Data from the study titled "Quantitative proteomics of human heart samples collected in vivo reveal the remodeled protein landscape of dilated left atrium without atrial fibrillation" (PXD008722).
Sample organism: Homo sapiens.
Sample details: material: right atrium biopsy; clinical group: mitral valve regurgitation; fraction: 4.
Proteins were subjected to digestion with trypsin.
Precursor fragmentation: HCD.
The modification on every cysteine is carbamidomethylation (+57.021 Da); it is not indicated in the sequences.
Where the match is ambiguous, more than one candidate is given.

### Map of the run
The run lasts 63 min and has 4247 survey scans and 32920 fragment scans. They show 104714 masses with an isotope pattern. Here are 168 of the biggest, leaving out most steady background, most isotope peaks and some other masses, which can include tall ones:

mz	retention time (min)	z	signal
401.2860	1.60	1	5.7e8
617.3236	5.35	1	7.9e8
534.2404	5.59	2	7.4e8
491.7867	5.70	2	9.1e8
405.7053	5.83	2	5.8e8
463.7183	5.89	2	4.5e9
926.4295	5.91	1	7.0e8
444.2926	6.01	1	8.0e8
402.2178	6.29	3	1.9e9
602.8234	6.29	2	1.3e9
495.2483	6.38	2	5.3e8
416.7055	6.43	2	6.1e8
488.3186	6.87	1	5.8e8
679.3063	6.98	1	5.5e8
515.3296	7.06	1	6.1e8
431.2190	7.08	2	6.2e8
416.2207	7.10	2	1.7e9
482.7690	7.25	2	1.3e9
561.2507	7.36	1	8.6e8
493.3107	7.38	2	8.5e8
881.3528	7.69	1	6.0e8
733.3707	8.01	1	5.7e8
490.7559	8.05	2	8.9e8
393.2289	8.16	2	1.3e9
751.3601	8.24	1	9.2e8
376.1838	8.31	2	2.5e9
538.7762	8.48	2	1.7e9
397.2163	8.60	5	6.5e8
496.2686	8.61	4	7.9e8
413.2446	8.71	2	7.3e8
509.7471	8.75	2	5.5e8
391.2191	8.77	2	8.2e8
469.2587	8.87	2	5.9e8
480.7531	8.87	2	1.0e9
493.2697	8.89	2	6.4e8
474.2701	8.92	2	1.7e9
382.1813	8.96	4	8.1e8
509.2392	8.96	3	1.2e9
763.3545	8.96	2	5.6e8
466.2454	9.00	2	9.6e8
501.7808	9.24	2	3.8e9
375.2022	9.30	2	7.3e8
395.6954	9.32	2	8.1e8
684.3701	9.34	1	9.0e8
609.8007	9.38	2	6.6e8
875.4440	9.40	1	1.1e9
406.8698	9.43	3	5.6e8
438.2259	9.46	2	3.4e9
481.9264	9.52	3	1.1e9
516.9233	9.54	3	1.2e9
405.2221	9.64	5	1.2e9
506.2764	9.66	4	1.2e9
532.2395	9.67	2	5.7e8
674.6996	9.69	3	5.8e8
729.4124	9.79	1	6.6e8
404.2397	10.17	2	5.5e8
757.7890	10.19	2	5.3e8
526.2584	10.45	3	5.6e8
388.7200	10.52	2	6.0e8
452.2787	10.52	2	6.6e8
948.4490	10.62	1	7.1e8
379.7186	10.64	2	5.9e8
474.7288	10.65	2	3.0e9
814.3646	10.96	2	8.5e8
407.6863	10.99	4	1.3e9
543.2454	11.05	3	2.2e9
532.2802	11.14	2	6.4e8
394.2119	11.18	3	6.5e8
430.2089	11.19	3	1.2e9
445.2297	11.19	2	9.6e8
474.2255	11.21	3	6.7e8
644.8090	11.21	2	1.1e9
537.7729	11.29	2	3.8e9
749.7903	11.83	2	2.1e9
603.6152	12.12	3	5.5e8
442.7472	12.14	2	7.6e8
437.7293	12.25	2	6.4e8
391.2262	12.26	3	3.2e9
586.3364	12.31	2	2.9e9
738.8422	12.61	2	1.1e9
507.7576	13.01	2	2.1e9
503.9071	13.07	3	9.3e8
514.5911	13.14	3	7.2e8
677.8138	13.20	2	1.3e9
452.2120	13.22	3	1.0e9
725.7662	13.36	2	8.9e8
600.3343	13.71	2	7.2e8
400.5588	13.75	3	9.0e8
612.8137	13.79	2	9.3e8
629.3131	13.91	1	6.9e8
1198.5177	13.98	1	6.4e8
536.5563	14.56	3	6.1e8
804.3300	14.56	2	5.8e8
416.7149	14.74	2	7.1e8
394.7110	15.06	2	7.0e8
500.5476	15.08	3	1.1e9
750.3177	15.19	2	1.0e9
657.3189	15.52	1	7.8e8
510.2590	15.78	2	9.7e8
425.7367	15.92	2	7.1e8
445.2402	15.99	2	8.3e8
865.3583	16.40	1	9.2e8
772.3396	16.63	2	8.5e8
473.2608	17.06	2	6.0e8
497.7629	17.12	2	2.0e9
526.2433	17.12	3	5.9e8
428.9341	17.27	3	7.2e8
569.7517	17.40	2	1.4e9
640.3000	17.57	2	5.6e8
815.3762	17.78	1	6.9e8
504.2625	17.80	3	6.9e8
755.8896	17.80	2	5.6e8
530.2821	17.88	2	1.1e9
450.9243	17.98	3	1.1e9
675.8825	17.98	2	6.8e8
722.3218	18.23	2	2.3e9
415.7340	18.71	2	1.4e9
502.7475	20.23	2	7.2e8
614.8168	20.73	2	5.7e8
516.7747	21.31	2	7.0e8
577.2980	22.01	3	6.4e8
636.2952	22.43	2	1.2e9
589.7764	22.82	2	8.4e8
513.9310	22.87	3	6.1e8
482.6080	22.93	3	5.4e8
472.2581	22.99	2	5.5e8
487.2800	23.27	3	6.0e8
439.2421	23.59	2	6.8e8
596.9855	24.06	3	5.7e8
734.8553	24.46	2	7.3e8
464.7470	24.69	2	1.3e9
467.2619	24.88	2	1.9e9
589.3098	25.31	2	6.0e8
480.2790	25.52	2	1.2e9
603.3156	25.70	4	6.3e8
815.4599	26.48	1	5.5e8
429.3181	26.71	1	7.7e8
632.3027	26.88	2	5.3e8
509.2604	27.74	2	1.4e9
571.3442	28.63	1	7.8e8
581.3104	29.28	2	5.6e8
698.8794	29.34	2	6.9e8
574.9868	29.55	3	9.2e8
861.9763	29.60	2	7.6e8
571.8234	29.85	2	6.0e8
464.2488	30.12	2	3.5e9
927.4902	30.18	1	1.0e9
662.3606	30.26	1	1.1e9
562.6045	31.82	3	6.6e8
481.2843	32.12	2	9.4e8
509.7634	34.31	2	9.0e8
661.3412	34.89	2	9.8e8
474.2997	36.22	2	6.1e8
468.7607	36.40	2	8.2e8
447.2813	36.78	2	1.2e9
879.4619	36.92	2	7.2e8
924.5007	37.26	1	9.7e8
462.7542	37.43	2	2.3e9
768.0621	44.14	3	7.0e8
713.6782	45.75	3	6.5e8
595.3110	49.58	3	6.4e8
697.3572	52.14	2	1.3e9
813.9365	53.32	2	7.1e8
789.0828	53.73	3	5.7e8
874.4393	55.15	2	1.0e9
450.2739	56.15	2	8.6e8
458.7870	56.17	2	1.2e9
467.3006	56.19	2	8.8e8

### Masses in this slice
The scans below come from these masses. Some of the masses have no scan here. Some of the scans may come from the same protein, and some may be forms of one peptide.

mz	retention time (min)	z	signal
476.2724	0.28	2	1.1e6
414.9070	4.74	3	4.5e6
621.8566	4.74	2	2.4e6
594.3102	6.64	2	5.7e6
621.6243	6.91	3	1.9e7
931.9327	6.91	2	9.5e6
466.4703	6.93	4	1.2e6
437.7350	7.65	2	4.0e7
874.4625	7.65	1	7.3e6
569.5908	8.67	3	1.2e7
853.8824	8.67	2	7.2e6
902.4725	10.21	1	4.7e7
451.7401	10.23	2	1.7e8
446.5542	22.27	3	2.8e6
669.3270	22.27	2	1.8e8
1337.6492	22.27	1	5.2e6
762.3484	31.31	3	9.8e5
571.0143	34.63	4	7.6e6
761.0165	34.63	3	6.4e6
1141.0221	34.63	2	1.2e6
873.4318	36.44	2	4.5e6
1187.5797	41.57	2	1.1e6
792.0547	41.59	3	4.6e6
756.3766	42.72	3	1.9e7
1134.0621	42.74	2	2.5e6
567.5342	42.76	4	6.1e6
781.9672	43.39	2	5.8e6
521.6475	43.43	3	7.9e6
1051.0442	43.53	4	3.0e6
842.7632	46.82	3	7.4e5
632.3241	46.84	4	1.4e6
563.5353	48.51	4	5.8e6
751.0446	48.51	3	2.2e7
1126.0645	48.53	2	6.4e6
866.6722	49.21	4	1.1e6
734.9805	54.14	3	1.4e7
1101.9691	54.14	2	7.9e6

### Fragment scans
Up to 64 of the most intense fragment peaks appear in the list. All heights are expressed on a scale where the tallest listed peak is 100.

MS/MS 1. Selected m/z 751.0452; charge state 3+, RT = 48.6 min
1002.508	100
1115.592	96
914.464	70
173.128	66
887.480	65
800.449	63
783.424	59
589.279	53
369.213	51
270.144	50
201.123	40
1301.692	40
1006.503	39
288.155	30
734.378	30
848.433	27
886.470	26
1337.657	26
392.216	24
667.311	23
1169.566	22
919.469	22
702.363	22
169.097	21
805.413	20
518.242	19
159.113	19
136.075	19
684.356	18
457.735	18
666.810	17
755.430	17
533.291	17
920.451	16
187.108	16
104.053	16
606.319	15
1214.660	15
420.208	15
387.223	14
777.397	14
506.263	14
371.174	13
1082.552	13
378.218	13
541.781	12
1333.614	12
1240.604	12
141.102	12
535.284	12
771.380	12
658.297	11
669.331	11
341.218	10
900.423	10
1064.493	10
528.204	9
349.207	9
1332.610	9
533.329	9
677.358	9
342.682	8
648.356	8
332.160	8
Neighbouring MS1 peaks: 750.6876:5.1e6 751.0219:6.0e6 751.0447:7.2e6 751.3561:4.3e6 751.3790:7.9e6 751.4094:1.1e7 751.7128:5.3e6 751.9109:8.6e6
Top hit: HRGYLGVMPAYSAAEDALTTK, firm
Peak assignments: 104.05 [immonium M]; 136.08 [immonium Y]; 332.16 [internal PAY]; 342.68 [b6++]; 349.21 [y3]; 392.22 [b7++]; 457.74 [b8++]; 506.26 [b9++]; 533.33 [y5]; 541.78 [b10++]; 648.36 [y6]; 669.33 [y13++]; 684.36 [b6]; 755.43 [a7]; 777.40 [y7]; 783.42 [b7]; 848.43 [y8]; 886.47 [a8]; 914.46 [b8]; 919.47 [y9]; 1006.50 [y10]; 1082.55 [b10]; 1169.57 [y11]; 1240.60 [y12]; 1337.66 [y13]
Probable second peptide in the scan: SISVIDSPGILSGEK, charge 2, m/z 751.41; its peaks: 201.12 [b2]; 288.16 [b3]; 387.22 [b4]; 420.21 [y4]; 533.29 [y5]; 702.36 [b7]; 800.45 [y8]; 887.48 [y9]; 1002.51 [y10]; 1115.59 [y11]; 1214.66 [y12]; 1301.69 [y13]

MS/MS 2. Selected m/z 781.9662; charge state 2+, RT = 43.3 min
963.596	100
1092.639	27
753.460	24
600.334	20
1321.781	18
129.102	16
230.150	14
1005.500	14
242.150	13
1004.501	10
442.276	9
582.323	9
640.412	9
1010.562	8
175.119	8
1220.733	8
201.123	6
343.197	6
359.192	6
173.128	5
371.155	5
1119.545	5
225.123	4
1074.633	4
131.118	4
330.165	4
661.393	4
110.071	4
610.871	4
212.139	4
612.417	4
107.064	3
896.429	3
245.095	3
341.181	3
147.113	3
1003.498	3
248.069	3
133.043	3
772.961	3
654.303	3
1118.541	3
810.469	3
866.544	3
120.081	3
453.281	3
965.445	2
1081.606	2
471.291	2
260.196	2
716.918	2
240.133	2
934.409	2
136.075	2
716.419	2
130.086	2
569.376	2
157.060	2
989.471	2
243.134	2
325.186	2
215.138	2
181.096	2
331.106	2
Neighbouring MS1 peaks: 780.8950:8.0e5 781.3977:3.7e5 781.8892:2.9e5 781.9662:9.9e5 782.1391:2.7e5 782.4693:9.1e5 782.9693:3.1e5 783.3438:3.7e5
Top hit: IQTKEPLPTLPLGR, firm
Peak assignments: 175.12 [y1]; 212.14 [internal TK-H2O]; 215.14 [internal TL]; 225.12 [b2-NH3]; 230.15 [internal TK]; 242.15 [b2]; 325.19 [b3-H2O]; 341.18 [internal TKE-H2O]; 343.20 [b3]; 359.19 [internal TKE]; 442.28 [y4]; 453.28 [b4-H2O]; 471.29 [b4]; 582.32 [b5-H2O]; 600.33 [b5]; 610.87 [y11++]; 661.39 [y12++]; 716.42 [y13-H2O++]; 716.92 [y13-H2O++ M+1]; 753.46 [y7]; 772.96 [prec-H2O++]; 810.47 [b7]; 866.54 [y8]; 963.60 [y9]; 1074.63 [y10-H2O]; 1092.64 [y10]; 1220.73 [y11]; 1321.78 [y12]

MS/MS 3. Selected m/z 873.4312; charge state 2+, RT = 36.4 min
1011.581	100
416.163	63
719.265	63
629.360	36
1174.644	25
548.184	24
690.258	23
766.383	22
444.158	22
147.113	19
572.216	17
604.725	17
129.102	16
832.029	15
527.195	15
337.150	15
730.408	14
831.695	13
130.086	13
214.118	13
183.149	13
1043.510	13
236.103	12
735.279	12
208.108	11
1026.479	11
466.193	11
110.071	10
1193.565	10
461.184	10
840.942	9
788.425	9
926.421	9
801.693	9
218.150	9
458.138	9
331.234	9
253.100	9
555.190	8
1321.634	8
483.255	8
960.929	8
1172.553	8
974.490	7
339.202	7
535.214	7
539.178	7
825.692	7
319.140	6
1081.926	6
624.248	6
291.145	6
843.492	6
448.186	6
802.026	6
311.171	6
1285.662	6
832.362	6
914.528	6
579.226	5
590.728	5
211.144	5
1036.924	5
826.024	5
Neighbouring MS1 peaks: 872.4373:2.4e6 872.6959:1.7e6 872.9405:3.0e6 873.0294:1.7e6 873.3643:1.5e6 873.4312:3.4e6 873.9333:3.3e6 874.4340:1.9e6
Top hit: unidentified

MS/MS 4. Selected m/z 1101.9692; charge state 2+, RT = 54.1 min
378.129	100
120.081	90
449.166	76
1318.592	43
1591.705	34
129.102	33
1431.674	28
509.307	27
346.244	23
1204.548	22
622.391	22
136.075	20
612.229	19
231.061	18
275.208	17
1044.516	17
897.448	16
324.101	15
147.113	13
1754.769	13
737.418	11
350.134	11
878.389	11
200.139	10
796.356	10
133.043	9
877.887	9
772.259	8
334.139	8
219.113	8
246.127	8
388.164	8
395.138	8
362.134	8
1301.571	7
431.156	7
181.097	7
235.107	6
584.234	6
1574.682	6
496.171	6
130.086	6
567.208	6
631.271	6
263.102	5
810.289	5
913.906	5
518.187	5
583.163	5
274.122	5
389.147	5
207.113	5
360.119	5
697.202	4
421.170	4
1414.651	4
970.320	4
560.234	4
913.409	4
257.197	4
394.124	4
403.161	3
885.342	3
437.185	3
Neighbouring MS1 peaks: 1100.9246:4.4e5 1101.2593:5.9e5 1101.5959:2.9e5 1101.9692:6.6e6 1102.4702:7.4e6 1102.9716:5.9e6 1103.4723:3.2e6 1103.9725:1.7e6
Top hit: DDFAYCLNCFCDLYAKK, firm
Peak assignments: 120.08 [immonium F]; 129.10 [y1-H2O]; 130.09 [y1-NH3]; 133.04 [immonium C(cam)]; 136.08 [immonium Y]; 147.11 [y1]; 200.14 [internal AK]; 207.11 [internal AY-CO]; 219.11 [internal FA]; 231.06 [b2]; 235.11 [internal AY]; 246.13 [internal CL-CO]; 257.20 [y2-H2O]; 263.10 [internal DF]; 274.12 [internal CL]; 275.21 [y2]; 324.10 [internal YC]; 334.14 [internal DFA]; 346.24 [y3]; 350.13 [a3]; 360.12 [b3-H2O]; 378.13 [b3]; 388.16 [internal CLN]; 389.15 [internal CDL]; 395.14 [internal AYC]; 421.17 [a4]; 431.16 [b4-H2O]; 437.19 [internal YCL]; 449.17 [b4]; 509.31 [y4]; 583.16 [internal CFCD]; 584.23 [a5]; 612.23 [b5]; 622.39 [y5]; 737.42 [y6]; 772.26 [b6]; 796.36 [y12++]; 877.89 [y13++]; 878.39 [y13++ M+1]; 885.34 [b7]; 897.45 [y7]; 913.41 [y14++]; 913.91 [y14++ M+1]; 1044.52 [y8]; 1204.55 [y9]; 1301.57 [y10-NH3]; 1318.59 [y10]; 1414.65 [y11-NH3]; 1431.67 [y11]; 1574.68 [y12-NH3]; 1591.71 [y12]; 1754.77 [y13]

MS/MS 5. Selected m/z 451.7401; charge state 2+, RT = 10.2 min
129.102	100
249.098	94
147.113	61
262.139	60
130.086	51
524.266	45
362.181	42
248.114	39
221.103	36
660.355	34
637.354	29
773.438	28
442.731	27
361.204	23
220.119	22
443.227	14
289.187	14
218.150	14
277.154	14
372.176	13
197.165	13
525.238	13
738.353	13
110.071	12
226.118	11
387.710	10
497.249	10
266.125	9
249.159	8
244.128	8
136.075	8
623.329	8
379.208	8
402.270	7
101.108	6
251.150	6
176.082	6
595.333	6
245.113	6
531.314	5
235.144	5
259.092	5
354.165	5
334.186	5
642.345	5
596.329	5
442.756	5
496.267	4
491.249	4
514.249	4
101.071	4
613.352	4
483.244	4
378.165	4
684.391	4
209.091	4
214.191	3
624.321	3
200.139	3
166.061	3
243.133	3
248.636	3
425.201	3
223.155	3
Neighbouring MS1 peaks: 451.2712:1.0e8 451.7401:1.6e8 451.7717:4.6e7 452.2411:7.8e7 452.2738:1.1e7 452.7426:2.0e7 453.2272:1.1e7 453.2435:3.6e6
Top hit: QHLYVDK, firm
Peak assignments: 101.07 [a1]; 101.11 [immonium K]; 110.07 [immonium H]; 129.10 [y1-H2O]; 130.09 [y1-NH3]; 136.08 [immonium Y]; 147.11 [y1]; 223.16 [internal HL-CO]; 244.13 [y2-H2O]; 245.11 [y2-NH3]; 248.11 [b2-H2O]; 249.10 [b2-NH3]; 249.16 [internal LY-CO]; 251.15 [internal HL]; 262.14 [y2]; 266.13 [b2]; 277.15 [internal LY]; 361.20 [y3]; 362.18 [b3-NH3]; 378.17 [internal YVD]; 379.21 [b3]; 387.71 [y6++]; 442.73 [prec-H2O++]; 443.23 [prec-NH3++]; 491.25 [internal LYVD]; 524.27 [y4]; 623.33 [b5-H2O]; 637.35 [y5]; 738.35 [b6-H2O]
Probable second peptide in the scan: KIEEIAAK, charge 2, m/z 451.27; its peaks: 218.15 [y2]; 289.19 [y3]; 402.27 [y4]; 531.31 [y5]; 613.35 [b5]; 660.36 [y6]; 684.39 [b6]; 773.44 [y7]

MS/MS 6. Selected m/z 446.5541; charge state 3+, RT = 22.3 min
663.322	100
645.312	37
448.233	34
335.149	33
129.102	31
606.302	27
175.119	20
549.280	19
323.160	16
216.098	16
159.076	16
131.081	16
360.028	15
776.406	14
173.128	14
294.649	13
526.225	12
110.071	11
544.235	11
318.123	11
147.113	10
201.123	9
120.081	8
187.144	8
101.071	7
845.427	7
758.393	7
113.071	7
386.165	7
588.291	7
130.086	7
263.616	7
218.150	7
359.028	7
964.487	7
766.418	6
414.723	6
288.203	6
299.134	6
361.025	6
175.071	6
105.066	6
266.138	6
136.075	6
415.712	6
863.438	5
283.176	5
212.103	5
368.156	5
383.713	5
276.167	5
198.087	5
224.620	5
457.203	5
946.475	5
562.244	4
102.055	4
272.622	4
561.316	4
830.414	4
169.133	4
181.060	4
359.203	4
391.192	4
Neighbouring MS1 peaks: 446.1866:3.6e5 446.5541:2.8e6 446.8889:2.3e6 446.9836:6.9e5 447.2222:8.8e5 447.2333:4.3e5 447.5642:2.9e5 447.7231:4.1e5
Top hit: ASSQTSLGGTICR, firm
Peak assignments: 101.07 [immonium Q]; 131.08 [a2]; 159.08 [b2]; 173.13 [internal SL-CO]; 175.07 [internal SS]; 175.12 [y1]; 198.09 [internal SQ-H2O]; 201.12 [internal SL]; 216.10 [internal SQ]; 224.62 [y3++]; 266.14 [y4-H2O++]; 294.65 [y5-H2O++]; 318.12 [y2-NH3]; 323.16 [y6-H2O++]; 335.15 [y2]; 448.23 [y3]; 457.20 [b5-H2O]; 544.24 [b6-H2O]; 549.28 [y4]; 562.24 [b6]; 588.29 [y5-H2O]; 606.30 [y5]; 645.31 [y6-H2O]; 663.32 [y6]; 758.39 [y7-H2O]; 776.41 [y7]; 845.43 [y8-H2O]; 863.44 [y8]; 946.48 [y9-H2O]; 964.49 [y9]

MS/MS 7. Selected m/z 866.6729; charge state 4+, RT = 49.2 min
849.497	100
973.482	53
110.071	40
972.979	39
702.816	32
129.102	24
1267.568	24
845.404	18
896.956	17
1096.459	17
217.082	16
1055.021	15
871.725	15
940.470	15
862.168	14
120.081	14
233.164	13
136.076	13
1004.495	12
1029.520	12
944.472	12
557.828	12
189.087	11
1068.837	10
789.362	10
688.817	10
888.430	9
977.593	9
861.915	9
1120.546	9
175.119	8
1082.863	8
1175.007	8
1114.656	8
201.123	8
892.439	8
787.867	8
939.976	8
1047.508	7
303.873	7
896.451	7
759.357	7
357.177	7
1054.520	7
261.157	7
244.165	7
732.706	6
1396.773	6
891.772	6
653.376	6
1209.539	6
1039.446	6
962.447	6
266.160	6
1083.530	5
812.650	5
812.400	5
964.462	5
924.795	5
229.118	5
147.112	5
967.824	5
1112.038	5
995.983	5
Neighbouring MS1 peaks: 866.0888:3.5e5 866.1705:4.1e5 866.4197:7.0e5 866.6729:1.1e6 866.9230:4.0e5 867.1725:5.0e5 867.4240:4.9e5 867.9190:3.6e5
Top hit: SESEEKVVTYDHIGPNVCMGDHKPVFLAFR at M+2, good
Peak assignments: 110.07 [immonium H]; 120.08 [immonium F]; 136.08 [immonium Y]; 175.12 [y1]; 189.09 [a2]; 201.12 [internal VT]; 217.08 [b2]; 233.16 [internal FL-CO]; 261.16 [internal FL]; 266.16 [internal HK]; 557.83 [y9++]; 653.38 [y5]; 702.82 [b12++]; 759.36 [b13++]; 787.87 [b14++]; 789.36 [b7]; 849.50 [y7]; 861.92 [prec-NH3++++]; 862.17 [prec-NH3++++ M+1]; 871.73 [b23+++]; 888.43 [b8]; 891.77 [y23+++]; 924.80 [y24+++]; 944.47 [y16++]; 964.46 [y17-NH3++]; 972.98 [y17++]; 973.48 [y17++ M+1]; 977.59 [y8]; 1029.52 [y18++]; 1114.66 [y9]; 1267.57 [b11]

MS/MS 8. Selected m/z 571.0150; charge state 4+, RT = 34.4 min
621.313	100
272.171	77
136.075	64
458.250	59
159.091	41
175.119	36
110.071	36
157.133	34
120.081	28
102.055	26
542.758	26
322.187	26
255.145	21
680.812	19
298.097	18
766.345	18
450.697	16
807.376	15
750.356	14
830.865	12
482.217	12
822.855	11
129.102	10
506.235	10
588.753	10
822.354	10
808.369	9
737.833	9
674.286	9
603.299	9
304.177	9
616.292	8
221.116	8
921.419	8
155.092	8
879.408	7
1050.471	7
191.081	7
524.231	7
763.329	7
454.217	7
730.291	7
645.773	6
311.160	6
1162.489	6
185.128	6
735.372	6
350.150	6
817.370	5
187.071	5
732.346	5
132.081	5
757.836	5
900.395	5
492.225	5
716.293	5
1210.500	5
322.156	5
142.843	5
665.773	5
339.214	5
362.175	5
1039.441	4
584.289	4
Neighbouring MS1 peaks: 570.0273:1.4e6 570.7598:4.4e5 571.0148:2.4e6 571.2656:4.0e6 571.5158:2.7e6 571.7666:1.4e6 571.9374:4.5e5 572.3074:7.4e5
Top hit: AIHCPRPHDFENGEYWPR, firm
Peak assignments: 102.06 [immonium E]; 110.07 [immonium H]; 120.08 [immonium F]; 136.08 [immonium Y]; 157.13 [a2]; 159.09 [immonium W]; 175.12 [y1]; 185.13 [b2]; 187.07 [internal GE]; 221.12 [y3-NH3++]; 255.15 [y2-NH3]; 272.17 [y2]; 298.10 [internal HC]; 304.18 [b3-H2O]; 311.16 [y4++]; 322.16 [internal YW-CO]; 322.19 [b3]; 350.15 [internal YW]; 362.18 [b9+++]; 458.25 [y3]; 482.22 [b4]; 492.23 [b12+++]; 542.76 [b9++]; 603.30 [y4-H2O]; 616.29 [b10++]; 621.31 [y4]; 680.81 [b11++]; 732.35 [y5-H2O]; 735.37 [b6]; 737.83 [b12++]; 750.36 [y5]; 757.84 [b13-NH3++]; 766.35 [b13++]; 807.38 [y6]; 822.35 [b14-NH3++]; 822.86 [b14-NH3++ M+1]; 830.87 [b14++]; 921.42 [y7]; 1050.47 [y8]

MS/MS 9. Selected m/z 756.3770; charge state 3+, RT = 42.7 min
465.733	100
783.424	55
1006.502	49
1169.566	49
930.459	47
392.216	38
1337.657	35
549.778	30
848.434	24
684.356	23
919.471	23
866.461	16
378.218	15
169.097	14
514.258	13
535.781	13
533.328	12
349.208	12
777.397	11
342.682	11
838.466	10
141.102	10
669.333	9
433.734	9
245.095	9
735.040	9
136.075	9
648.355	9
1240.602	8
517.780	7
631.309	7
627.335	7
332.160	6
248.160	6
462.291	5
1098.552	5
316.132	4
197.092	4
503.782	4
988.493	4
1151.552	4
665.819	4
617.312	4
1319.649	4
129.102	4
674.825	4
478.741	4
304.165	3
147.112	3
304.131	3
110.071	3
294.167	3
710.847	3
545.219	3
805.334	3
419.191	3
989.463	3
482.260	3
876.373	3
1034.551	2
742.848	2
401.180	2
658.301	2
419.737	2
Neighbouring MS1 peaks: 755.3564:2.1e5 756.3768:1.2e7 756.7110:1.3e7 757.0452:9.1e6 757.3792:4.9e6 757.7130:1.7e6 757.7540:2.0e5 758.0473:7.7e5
Against scan 1, the neutral mass is about 16.00 Da heavier. Shared peaks include scan 1's y7, y8, y9, y10, y11, y12, y13 and y13++. Moved by the same mass, divided by the ion's charge: that scan's b8 to 930.46, b8++ to 465.73, b10 to 1098.55, b10++ to 549.78.
Top hit: HRGYLGVM(ox)PAYSAAEDALTTK, firm
Peak assignments: 110.07 [immonium H]; 129.10 [y1-H2O]; 136.08 [immonium Y]; 141.10 [internal PA-CO]; 147.11 [y1]; 169.10 [internal PA]; 245.10 [internal M(ox)P]; 248.16 [y2]; 294.17 [b2]; 304.13 [internal GVM(ox)]; 316.13 [internal M(ox)PA]; 332.16 [internal PAY]; 342.68 [b6++]; 349.21 [y3]; 392.22 [b7++]; 419.19 [internal PAYS]; 462.29 [y4]; 465.73 [b8++]; 533.33 [y5]; 549.78 [b10++]; 627.34 [b5]; 631.31 [b11++]; 648.36 [y6]; 665.82 [b12-H2O++]; 669.33 [y13++]; 674.83 [b12++]; 684.36 [b6]; 710.85 [y14-CH4SO++]; 735.04 [prec-CH4SO+++]; 742.85 [y14++]; 777.40 [y7]; 783.42 [b7]; 848.43 [y8]; 866.46 [b8-CH4SO]; 919.47 [y9]; 930.46 [b8]; 988.49 [y10-H2O]; 1006.50 [y10]; 1034.55 [b10-CH4SO]; 1098.55 [b10]; 1151.55 [y11-H2O]; 1169.57 [y11]; 1240.60 [y12]; 1319.65 [y13-H2O]; 1337.66 [y13]

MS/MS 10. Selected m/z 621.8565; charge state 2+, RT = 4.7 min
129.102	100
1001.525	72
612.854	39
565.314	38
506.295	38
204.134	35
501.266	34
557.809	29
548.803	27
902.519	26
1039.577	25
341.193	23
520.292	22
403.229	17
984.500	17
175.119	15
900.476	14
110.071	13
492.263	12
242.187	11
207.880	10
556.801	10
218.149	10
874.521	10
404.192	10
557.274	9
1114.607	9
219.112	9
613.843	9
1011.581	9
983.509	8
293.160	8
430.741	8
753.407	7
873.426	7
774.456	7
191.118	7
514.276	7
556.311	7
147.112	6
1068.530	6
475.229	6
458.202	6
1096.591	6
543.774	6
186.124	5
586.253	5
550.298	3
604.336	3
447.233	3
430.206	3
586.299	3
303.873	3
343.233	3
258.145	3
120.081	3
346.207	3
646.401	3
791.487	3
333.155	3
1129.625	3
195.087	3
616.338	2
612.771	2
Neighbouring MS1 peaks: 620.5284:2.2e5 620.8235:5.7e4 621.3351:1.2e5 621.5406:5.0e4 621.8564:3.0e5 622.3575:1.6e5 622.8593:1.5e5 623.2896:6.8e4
Top hit: IKTFRQQHGK, firm
Peak assignments: 110.07 [immonium H]; 120.08 [immonium F]; 129.10 [y1-H2O]; 147.11 [y1]; 186.12 [y2-H2O]; 195.09 [internal HG]; 204.13 [y2]; 242.19 [b2]; 341.19 [y3]; 343.23 [b3]; 492.26 [y8-H2O++]; 501.27 [y8++]; 520.29 [b8++]; 548.80 [b9++]; 556.31 [y9-H2O++]; 556.80 [y9-NH3++]; 565.31 [y9++]; 612.85 [prec-H2O++]; 646.40 [b5]; 753.41 [y6]; 774.46 [b6]; 874.52 [a7]; 900.48 [y7]; 902.52 [b7]; 983.51 [y8-H2O]; 984.50 [y8-NH3]; 1001.53 [y8]; 1011.58 [a8]; 1039.58 [b8]; 1096.59 [b9]; 1129.63 [y9]

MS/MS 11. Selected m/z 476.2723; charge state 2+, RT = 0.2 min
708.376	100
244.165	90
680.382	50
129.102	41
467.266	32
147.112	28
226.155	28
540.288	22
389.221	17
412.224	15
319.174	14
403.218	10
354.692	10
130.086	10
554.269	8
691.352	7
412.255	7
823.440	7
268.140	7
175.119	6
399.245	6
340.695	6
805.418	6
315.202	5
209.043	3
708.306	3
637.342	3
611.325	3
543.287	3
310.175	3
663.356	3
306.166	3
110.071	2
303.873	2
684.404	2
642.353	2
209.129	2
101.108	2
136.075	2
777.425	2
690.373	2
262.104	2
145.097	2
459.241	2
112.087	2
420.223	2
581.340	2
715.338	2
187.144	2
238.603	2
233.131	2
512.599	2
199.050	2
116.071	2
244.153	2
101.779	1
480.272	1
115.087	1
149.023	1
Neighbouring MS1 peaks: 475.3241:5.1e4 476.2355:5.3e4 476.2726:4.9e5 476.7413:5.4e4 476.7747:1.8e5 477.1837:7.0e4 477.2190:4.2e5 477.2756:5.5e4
Top hit: (pyro)-QRGSKPAPK, firm
Peak assignments: 101.11 [immonium K]; 112.09 [immonium R-NH3]; 129.10 [y1-H2O]; 130.09 [y1-NH3]; 147.11 [y1]; 226.16 [y2-H2O]; 244.17 [y2]; 268.14 [b2]; 315.20 [y3]; 319.17 [b6++]; 354.69 [b7++]; 403.22 [b8++]; 412.26 [y4]; 467.27 [prec-H2O++]; 540.29 [b5]; 637.34 [b6]; 680.38 [a7]; 684.40 [y7]; 690.37 [b7-H2O]; 691.35 [b7-NH3]; 708.38 [b7]

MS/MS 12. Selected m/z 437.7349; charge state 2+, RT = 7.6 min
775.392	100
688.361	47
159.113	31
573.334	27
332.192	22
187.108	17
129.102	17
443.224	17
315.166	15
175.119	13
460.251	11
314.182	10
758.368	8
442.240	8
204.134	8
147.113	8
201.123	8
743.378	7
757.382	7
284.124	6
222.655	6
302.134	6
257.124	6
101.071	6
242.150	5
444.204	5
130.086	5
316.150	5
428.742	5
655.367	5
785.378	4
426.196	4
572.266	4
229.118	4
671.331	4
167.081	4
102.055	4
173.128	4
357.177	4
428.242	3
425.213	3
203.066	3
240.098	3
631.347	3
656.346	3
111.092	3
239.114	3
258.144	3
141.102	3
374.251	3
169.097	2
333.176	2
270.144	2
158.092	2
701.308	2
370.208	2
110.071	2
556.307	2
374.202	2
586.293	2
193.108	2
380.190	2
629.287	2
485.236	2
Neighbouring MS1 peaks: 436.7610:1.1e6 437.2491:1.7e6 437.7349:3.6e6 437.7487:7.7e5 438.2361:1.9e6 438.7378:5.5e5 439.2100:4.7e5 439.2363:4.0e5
Top hit: VSDLQQGK, firm
Peak assignments: 101.07 [immonium Q]; 129.10 [y1-H2O]; 130.09 [y1-NH3]; 147.11 [y1]; 159.11 [a2]; 169.10 [b2-H2O]; 187.11 [b2]; 201.12 [internal DL-CO]; 203.07 [internal SD]; 204.13 [y2]; 229.12 [internal DL]; 242.15 [internal LQ]; 257.12 [internal QQ]; 284.12 [b3-H2O]; 302.13 [b3]; 314.18 [y3-H2O]; 315.17 [y3-NH3]; 316.15 [internal SDL]; 332.19 [y3]; 357.18 [internal DLQ]; 370.21 [internal LQQ]; 442.24 [y4-H2O]; 443.22 [y4-NH3]; 460.25 [y4]; 485.24 [internal DLQQ]; 556.31 [y5-NH3]; 573.33 [y5]; 671.33 [b6]; 688.36 [y6]; 757.38 [y7-H2O]; 758.37 [y7-NH3]; 775.39 [y7]

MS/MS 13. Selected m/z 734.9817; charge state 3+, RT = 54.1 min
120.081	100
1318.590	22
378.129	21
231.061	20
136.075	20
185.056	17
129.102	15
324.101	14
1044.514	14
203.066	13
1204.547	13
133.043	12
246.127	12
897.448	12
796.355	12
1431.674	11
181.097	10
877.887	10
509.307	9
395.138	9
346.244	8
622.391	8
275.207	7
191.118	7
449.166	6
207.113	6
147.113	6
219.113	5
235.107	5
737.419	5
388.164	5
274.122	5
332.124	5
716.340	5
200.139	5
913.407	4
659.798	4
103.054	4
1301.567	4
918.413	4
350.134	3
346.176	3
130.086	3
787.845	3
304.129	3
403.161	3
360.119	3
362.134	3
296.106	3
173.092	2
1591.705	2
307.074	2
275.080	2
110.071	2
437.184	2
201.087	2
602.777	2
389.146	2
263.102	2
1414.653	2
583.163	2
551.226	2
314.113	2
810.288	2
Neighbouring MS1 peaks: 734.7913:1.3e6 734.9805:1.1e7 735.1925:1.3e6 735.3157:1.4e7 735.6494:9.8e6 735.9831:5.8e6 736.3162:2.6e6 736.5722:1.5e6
Same neutral mass as scan 4, at another charge and at about the same time. Recurring here: scan 4's y8, y9, y10, y11, y12, y12++, y13++ and y14++.
Top hit: DDFAYCLNCFCDLYAKK, firm
Peak assignments: 120.08 [immonium F]; 129.10 [y1-H2O]; 130.09 [y1-NH3]; 133.04 [immonium C(cam)]; 136.08 [immonium Y]; 147.11 [y1]; 191.12 [internal FA-CO]; 200.14 [internal AK]; 203.07 [a2]; 207.11 [internal AY-CO]; 219.11 [internal FA]; 231.06 [b2]; 235.11 [internal AY]; 246.13 [internal CL-CO]; 263.10 [internal DF]; 274.12 [internal CL]; 275.08 [internal NC]; 275.21 [y2]; 296.11 [internal YC-CO]; 324.10 [internal YC]; 346.24 [y3]; 350.13 [a3]; 360.12 [b3-H2O]; 378.13 [b3]; 388.16 [internal CLN]; 389.15 [internal CDL]; 395.14 [internal AYC]; 437.18 [internal YCL]; 449.17 [b4]; 509.31 [y4]; 551.23 [internal YCLN]; 583.16 [internal CFCD]; 602.78 [y9++]; 622.39 [y5]; 659.80 [y10++]; 716.34 [y11++]; 737.42 [y6]; 787.85 [y12-NH3++]; 796.36 [y12++]; 877.89 [y13++]; 897.45 [y7]; 913.41 [y14++]; 1044.51 [y8]; 1204.55 [y9]; 1301.57 [y10-NH3]; 1318.59 [y10]; 1414.65 [y11-NH3]; 1431.67 [y11]; 1591.71 [y12]

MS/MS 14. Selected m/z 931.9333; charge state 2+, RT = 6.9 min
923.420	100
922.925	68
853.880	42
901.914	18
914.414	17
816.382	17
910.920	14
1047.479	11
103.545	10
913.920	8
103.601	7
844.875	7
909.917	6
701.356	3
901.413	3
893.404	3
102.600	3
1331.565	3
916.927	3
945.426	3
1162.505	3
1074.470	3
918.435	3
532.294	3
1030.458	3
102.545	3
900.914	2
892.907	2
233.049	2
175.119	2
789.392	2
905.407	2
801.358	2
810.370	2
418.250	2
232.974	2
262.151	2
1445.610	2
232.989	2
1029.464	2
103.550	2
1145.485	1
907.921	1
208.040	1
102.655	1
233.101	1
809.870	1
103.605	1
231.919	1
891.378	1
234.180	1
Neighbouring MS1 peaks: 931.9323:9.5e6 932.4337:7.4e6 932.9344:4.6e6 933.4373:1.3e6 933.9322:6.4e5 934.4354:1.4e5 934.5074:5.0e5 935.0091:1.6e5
Top hit: RVSTQEDEEQENRSR, firm
Peak assignments: 175.12 [y1]; 262.15 [y2]; 418.25 [y3]; 532.29 [y4]; 701.36 [b6]; 789.39 [y6]; 801.36 [b13++]; 816.38 [b7]; 844.88 [b14++]; 853.88 [y14++]; 901.41 [y7-NH3]; 918.44 [y7]; 922.93 [prec-H2O++]; 923.42 [prec-NH3++]; 945.43 [b8]; 1029.46 [y8-H2O]; 1030.46 [y8-NH3]; 1047.48 [y8]; 1074.47 [b9]; 1145.49 [y9-NH3]; 1162.51 [y9]; 1331.57 [b11]; 1445.61 [b12]

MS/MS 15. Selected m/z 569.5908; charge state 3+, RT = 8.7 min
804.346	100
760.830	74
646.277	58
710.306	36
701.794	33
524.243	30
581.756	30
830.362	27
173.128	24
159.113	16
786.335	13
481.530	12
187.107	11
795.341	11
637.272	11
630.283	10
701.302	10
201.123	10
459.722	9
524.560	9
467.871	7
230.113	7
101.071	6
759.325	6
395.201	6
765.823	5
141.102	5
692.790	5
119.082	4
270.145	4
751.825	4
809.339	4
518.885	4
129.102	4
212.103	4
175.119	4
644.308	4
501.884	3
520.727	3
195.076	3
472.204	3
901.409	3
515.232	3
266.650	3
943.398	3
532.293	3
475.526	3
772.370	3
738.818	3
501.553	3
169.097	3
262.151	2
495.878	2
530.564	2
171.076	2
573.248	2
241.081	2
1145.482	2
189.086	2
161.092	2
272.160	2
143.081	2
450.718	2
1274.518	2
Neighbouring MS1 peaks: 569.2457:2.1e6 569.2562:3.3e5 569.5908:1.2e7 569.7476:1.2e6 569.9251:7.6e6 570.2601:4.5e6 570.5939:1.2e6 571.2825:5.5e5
Against scan 14, this peptide measures about 156.10 Da lighter. Recurring here: that scan's y1, y2 and y4.
Top hit: VSTQEDEEQENRSR, firm
Peak assignments: 101.07 [immonium Q]; 159.11 [a2]; 161.09 [internal ST-CO]; 169.10 [b2-H2O]; 171.08 [internal ST-H2O]; 175.12 [y1]; 187.11 [b2]; 189.09 [internal ST]; 212.10 [internal TQ-H2O]; 230.11 [internal TQ]; 262.15 [y2]; 266.65 [y4++]; 270.15 [b3-H2O]; 395.20 [y6++]; 450.72 [y7-H2O++]; 459.72 [y7++]; 524.24 [y8++]; 532.29 [y4]; 573.25 [y9-NH3++]; 581.76 [y9++]; 637.27 [y10-H2O++]; 644.31 [y5-NH3]; 646.28 [y10++]; 701.30 [y11-H2O++]; 701.79 [y11-NH3++]; 710.31 [y11++]; 751.83 [y12-H2O++]; 760.83 [y12++]; 772.37 [y6-NH3]; 795.34 [y13-H2O++]; 804.35 [y13++]; 901.41 [y7-NH3]; 1145.48 [y9-NH3]; 1274.52 [y10-NH3]

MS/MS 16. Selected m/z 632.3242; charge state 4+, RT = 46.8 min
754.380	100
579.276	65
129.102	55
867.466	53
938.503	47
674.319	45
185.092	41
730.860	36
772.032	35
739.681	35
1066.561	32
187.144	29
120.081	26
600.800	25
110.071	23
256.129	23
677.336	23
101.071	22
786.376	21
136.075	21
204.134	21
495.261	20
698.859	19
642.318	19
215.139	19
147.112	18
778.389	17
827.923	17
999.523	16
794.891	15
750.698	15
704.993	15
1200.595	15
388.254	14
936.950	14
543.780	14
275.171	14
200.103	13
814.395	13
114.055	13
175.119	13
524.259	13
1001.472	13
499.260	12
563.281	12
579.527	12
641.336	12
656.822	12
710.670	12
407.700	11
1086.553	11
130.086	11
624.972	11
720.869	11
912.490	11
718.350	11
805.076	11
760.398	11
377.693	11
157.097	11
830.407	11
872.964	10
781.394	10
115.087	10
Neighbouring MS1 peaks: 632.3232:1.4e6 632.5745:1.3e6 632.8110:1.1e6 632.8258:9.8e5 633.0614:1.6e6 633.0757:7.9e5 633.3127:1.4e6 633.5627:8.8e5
Top hit: (ac)-AAAVRQDLAQLM(ox)NSSGSHKDLAGK, firm
Peak assignments: 101.07 [immonium Q]; 110.07 [immonium H]; 114.06 [b1]; 129.10 [y1-H2O]; 130.09 [y1-NH3]; 147.11 [y1]; 157.10 [a2]; 185.09 [b2]; 200.10 [internal AQ]; 204.13 [y2]; 256.13 [b3]; 275.17 [y3]; 377.69 [b7++]; 388.25 [y4]; 499.26 [internal VRQD]; 543.78 [y11++]; 600.80 [y12++]; 642.32 [y13-CH4SO++]; 674.32 [y13++]; 698.86 [y14-CH4SO++]; 720.87 [b13++]; 730.86 [y14++]; 754.38 [b7]; 781.39 [y22+++]; 786.38 [y15-NH3++]; 794.89 [y15++]; 805.08 [y23+++]; 830.41 [y16++]; 867.47 [b8]; 912.49 [y9]; 938.50 [b9]; 999.52 [y10]; 1066.56 [b10]; 1086.55 [y11]; 1200.60 [y12]

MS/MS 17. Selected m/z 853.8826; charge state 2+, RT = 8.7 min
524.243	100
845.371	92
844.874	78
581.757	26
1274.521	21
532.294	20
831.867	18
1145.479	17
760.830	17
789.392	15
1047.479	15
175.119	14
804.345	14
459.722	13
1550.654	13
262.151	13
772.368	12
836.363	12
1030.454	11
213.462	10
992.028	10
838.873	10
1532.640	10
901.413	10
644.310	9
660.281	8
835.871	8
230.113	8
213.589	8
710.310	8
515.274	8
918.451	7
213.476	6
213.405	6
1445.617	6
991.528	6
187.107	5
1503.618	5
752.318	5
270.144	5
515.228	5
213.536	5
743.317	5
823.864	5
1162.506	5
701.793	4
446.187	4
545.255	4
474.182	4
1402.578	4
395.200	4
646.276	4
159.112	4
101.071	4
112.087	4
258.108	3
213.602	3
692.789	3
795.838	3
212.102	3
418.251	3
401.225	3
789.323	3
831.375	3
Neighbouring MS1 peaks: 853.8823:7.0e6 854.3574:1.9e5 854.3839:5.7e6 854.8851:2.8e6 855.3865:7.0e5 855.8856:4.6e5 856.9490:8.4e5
The same neutral mass as scan 15, in a different charge state and at about the same time. The peaks in common include scan 15's y4, y7++, y8++, y9++, y10++, y11++, y12++ and y13++.
Top hit: VSTQEDEEQENRSR, firm
Peak assignments: 101.07 [immonium Q]; 112.09 [immonium R-NH3]; 159.11 [a2]; 175.12 [y1]; 187.11 [b2]; 212.10 [internal TQ-H2O]; 230.11 [internal TQ]; 258.11 [internal QE]; 262.15 [y2]; 270.14 [b3-H2O]; 401.23 [y3-NH3]; 418.25 [y3]; 446.19 [internal STQE]; 459.72 [y7++]; 474.18 [internal TQED]; 524.24 [y8++]; 532.29 [y4]; 545.26 [b5]; 581.76 [y9++]; 644.31 [y5-NH3]; 646.28 [y10++]; 660.28 [b6]; 701.79 [y11-NH3++]; 710.31 [y11++]; 752.32 [y12-NH3++]; 760.83 [y12++]; 772.37 [y6-NH3]; 789.32 [b7]; 789.39 [y6]; 795.84 [y13-NH3++]; 804.35 [y13++]; 844.87 [prec-H2O++]; 845.37 [prec-NH3++]; 901.41 [y7-NH3]; 1030.45 [y8-NH3]; 1047.48 [y8]; 1145.48 [y9-NH3]; 1162.51 [y9]; 1274.52 [y10-NH3]; 1402.58 [y11-NH3]; 1445.62 [b12]; 1503.62 [y12-NH3]; 1532.64 [b13]

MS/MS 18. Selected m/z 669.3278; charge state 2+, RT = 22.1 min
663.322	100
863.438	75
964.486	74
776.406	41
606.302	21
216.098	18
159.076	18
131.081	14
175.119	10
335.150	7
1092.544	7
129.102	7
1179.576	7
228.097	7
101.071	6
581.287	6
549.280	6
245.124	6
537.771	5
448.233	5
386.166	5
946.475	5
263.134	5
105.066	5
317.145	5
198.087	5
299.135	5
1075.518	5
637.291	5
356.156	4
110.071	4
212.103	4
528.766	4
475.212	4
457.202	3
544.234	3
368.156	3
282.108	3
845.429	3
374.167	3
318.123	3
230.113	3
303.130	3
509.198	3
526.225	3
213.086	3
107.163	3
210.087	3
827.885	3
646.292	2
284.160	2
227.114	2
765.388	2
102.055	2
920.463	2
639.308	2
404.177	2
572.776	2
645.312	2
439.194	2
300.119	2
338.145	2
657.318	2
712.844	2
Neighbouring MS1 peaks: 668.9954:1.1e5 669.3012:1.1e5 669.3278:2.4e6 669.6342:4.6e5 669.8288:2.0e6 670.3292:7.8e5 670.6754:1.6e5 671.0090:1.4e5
The same neutral mass as scan 6, at another charge and at about the same time. Shared peaks include that scan's y2, y3, y4, y5, y6, y7, y8 and y9.
Top hit: ASSQTSLGGTICR, firm
Peak assignments: 101.07 [immonium Q]; 131.08 [a2]; 159.08 [b2]; 175.12 [y1]; 198.09 [internal SQ-H2O]; 212.10 [internal QT-H2O]; 216.10 [internal SQ]; 228.10 [b3-H2O]; 230.11 [internal QT]; 299.14 [internal SQT-H2O]; 303.13 [internal SSQ]; 317.15 [internal SQT]; 318.12 [y2-NH3]; 335.15 [y2]; 356.16 [b4-H2O]; 374.17 [b4]; 404.18 [internal SSQT]; 448.23 [y3]; 457.20 [b5-H2O]; 475.21 [b5]; 537.77 [y10-H2O++]; 544.23 [b6-H2O]; 549.28 [y4]; 581.29 [y11-H2O++]; 606.30 [y5]; 645.31 [y6-H2O]; 646.29 [y6-NH3]; 657.32 [b7-H2O]; 663.32 [y6]; 776.41 [y7]; 845.43 [y8-H2O]; 863.44 [y8]; 946.48 [y9-H2O]; 964.49 [y9]; 1075.52 [y10-NH3]; 1092.54 [y10]; 1179.58 [y11]

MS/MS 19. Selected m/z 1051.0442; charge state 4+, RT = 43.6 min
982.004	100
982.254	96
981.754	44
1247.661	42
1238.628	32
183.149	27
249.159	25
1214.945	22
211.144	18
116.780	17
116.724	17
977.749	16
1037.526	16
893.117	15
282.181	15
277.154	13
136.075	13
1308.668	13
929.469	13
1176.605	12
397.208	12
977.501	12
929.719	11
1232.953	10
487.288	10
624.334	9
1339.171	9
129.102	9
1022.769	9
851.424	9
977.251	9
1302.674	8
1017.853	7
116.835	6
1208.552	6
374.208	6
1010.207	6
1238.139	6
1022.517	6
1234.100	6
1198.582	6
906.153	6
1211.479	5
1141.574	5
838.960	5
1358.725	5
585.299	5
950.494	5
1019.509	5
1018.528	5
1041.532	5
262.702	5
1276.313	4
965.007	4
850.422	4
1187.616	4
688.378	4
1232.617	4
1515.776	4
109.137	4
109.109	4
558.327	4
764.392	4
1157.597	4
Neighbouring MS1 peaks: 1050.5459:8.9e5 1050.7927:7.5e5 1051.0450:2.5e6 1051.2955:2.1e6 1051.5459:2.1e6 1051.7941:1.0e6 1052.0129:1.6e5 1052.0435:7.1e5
Top hit: LYPIAN(deam)GNNQSPVDIKTSETKHDTSLKPISVSYNPATAK at M+1, tentative or LYPIANGN(deam)NQSPVDIKTSETKHDTSLKPISVSYNPATAK at M+1, speculative or LYPIANGNN(deam)QSPVDIKTSETKHDTSLKPISVSYNPATAK at M+1, speculative or LYPIANGNNQSPVDIKTSETKHDTSLKPISVSYNPATAK at M+2, speculative
Peak assignments for the first candidate: 129.10 [y1-H2O]; 136.08 [immonium Y]; 249.16 [a2]; 277.15 [b2]; 282.18 [internal PIA]; 374.21 [b3]; 397.21 [internal PIAN(deam)]; 487.29 [b4]; 558.33 [b5]; 624.33 [y12++]; 688.38 [y13++]; 764.39 [y7]; 838.96 [y16++]; 851.42 [y8]; 906.15 [y25+++]; 950.49 [y9]; 965.01 [y18++]; 981.75 [y37++++]; 982.00 [y37++++ M+1]; 982.25 [y37++++ M+2]; 1019.51 [y10-H2O]; 1022.52 [y38++++]; 1022.77 [y38++++ M+1]; 1037.53 [y10]; 1157.60 [y32+++]; 1176.61 [y33+++]; 1187.62 [y22++]; 1214.95 [y34+++]; 1238.14 [y23++]; 1238.63 [b34+++]; 1247.66 [y12]; 1276.31 [y36+++]; 1308.67 [y37+++]; 1358.73 [y25++]

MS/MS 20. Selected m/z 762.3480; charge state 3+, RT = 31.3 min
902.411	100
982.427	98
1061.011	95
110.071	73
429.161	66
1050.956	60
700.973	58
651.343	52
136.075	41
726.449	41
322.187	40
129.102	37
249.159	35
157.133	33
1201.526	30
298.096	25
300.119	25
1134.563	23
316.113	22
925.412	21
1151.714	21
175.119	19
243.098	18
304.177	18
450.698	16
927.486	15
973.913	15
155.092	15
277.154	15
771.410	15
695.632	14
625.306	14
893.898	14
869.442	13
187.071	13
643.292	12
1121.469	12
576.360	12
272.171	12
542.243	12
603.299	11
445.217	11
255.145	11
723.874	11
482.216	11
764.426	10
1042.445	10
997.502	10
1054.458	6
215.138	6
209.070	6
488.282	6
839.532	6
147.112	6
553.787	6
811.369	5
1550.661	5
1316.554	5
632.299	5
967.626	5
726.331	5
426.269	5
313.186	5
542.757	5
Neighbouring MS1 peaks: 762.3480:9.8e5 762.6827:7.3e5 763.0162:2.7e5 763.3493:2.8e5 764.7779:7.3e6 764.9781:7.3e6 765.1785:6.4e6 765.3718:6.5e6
Against scan 8, this peptide measures about 3.99 Da heavier. Shared peaks include that scan's b3, b4, b9++, y1 and y2. Shifted by that mass: scan 8's y4 to 625.31, y6 to 811.37, y7 to 925.41, y8 to 1054.46.
Top hit: AIHCPRPHDFENGEYW(kyn)PR, good
Peak assignments: 110.07 [immonium H]; 136.08 [immonium Y]; 157.13 [a2]; 175.12 [y1]; 187.07 [internal GE]; 255.15 [y2-NH3]; 272.17 [y2]; 298.10 [internal HC]; 304.18 [b3-H2O]; 322.19 [b3]; 445.22 [y3-NH3]; 482.22 [b4]; 542.76 [b9++]; 603.30 [internal PRPHD]; 625.31 [y4]; 700.97 [y16+++]; 811.37 [y6]; 893.90 [y14-NH3++]; 902.41 [y14++]; 925.41 [y7]; 973.91 [y15-NH3++]; 982.43 [y15++]; 1042.45 [y16-NH3++]; 1050.96 [y16++]; 1054.46 [y8]; 1201.53 [y9]; 1316.55 [y10]; 1550.66 [y12]

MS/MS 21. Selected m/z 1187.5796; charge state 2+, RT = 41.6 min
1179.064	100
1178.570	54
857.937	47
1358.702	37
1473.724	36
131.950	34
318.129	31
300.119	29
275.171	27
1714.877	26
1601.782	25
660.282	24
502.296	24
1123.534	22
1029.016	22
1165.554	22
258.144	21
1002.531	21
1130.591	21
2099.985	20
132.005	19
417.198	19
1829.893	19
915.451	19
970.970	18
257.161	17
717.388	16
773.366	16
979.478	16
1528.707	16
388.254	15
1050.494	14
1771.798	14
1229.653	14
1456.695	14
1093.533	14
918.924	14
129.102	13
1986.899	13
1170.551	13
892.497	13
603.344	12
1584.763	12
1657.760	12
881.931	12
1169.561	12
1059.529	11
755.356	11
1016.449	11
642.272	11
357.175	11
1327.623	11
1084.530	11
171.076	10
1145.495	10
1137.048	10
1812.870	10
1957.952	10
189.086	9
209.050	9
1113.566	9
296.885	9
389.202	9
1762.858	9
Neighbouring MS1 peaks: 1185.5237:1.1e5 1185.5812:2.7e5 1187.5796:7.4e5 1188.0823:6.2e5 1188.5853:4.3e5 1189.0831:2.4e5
Top hit: TSEVQDLQDEVQRENTNLQK, firm
Peak assignments: 129.10 [y1-H2O]; 171.08 [b2-H2O]; 189.09 [b2]; 257.16 [y2-H2O]; 258.14 [y2-NH3]; 275.17 [y2]; 300.12 [b3-H2O]; 318.13 [b3]; 357.18 [internal EVQ]; 388.25 [y3]; 389.20 [a4]; 417.20 [b4]; 502.30 [y4]; 603.34 [y5]; 642.27 [b6-H2O]; 660.28 [b6]; 717.39 [y6]; 755.36 [b7-H2O]; 773.37 [b7]; 857.94 [y14++]; 915.45 [y15++]; 970.97 [y16-NH3++]; 979.48 [y16++]; 1002.53 [y8]; 1016.45 [b9]; 1029.02 [y17++]; 1050.49 [b18++]; 1084.53 [y18-H2O++]; 1093.53 [y18++]; 1113.57 [y9-NH3]; 1130.59 [y9]; 1137.05 [y19++]; 1145.50 [b10]; 1178.57 [prec-H2O++]; 1179.06 [prec-NH3++]; 1229.65 [y10]; 1358.70 [y11]; 1456.70 [y12-NH3]; 1473.72 [y12]; 1528.71 [b13]; 1584.76 [y13-NH3]; 1601.78 [y13]; 1657.76 [b14]; 1714.88 [y14]; 1771.80 [b15]; 1812.87 [y15-NH3]; 1829.89 [y15]; 1957.95 [y16]; 1986.90 [b17]; 2099.99 [b18]

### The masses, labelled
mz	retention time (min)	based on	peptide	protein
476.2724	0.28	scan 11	(pyro)-QRGSKPAPK	HP1BP3
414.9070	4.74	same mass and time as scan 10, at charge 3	IKTFRQQHGK	CS
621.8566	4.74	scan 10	IKTFRQQHGK	CS
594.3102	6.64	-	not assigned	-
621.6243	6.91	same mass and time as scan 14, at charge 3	RVSTQEDEEQENRSR	MYOM2
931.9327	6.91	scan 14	RVSTQEDEEQENRSR	MYOM2
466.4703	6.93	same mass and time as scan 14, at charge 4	RVSTQEDEEQENRSR	MYOM2
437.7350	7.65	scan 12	VSDLQQGK	MYOM2
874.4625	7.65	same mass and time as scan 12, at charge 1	VSDLQQGK	MYOM2
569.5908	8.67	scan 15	VSTQEDEEQENRSR	MYOM2
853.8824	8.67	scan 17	VSTQEDEEQENRSR	MYOM2
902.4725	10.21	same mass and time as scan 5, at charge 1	QHLYVDK	SUCLG1
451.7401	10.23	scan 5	QHLYVDK	SUCLG1
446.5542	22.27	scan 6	ASSQTSLGGTICR	MYOM2
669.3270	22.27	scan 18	ASSQTSLGGTICR	MYOM2
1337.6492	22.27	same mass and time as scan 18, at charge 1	ASSQTSLGGTICR	MYOM2
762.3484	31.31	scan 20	AIHCPRPHDFENGEYW(kyn)PR	CFB
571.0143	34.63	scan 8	AIHCPRPHDFENGEYWPR	CFB
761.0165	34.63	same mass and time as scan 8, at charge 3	AIHCPRPHDFENGEYWPR	CFB
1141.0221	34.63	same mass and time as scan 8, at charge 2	AIHCPRPHDFENGEYWPR	CFB
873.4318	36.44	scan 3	not assigned	-
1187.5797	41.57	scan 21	TSEVQDLQDEVQRENTNLQK	EPS15
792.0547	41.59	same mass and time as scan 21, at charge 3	TSEVQDLQDEVQRENTNLQK	EPS15
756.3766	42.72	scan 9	HRGYLGVM(ox)PAYSAAEDALTTK	CRYM
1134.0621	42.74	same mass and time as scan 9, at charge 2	HRGYLGVM(ox)PAYSAAEDALTTK	CRYM
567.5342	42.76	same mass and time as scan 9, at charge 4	HRGYLGVM(ox)PAYSAAEDALTTK	CRYM
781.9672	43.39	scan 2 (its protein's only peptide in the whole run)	IQTKEPLPTLPLGR	HTRA2 (rests on one peptide)
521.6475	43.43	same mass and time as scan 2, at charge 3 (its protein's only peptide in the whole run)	IQTKEPLPTLPLGR	HTRA2 (rests on one peptide)
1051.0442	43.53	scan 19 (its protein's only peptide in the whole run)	LYPIAN(deam)GNNQSPVDIKTSETKHDTSLKPISVSYNPATAK at M+1 (uncertain)	CA1 (rests on one peptide)
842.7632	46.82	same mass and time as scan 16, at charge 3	(ac)-AAAVRQDLAQLM(ox)NSSGSHKDLAGK	COPS4
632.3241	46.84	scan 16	(ac)-AAAVRQDLAQLM(ox)NSSGSHKDLAGK	COPS4
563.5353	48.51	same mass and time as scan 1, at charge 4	HRGYLGVMPAYSAAEDALTTK	CRYM
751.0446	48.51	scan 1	HRGYLGVMPAYSAAEDALTTK	CRYM
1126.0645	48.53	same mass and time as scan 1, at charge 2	HRGYLGVMPAYSAAEDALTTK	CRYM
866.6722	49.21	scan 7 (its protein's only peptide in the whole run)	SESEEKVVTYDHIGPNVCMGDHKPVFLAFR at M+2	INPP5A (rests on one peptide)
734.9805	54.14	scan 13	DDFAYCLNCFCDLYAKK	FHL2
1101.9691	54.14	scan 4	DDFAYCLNCFCDLYAKK	FHL2

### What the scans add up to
- Scans 6, 12, 14, 15, 17 and 18: 4 peptides of Myomesin-2 (MYOM2, P54296). These scans cover residues 57-69, 74-88 and 874-881 of its 1465 residues.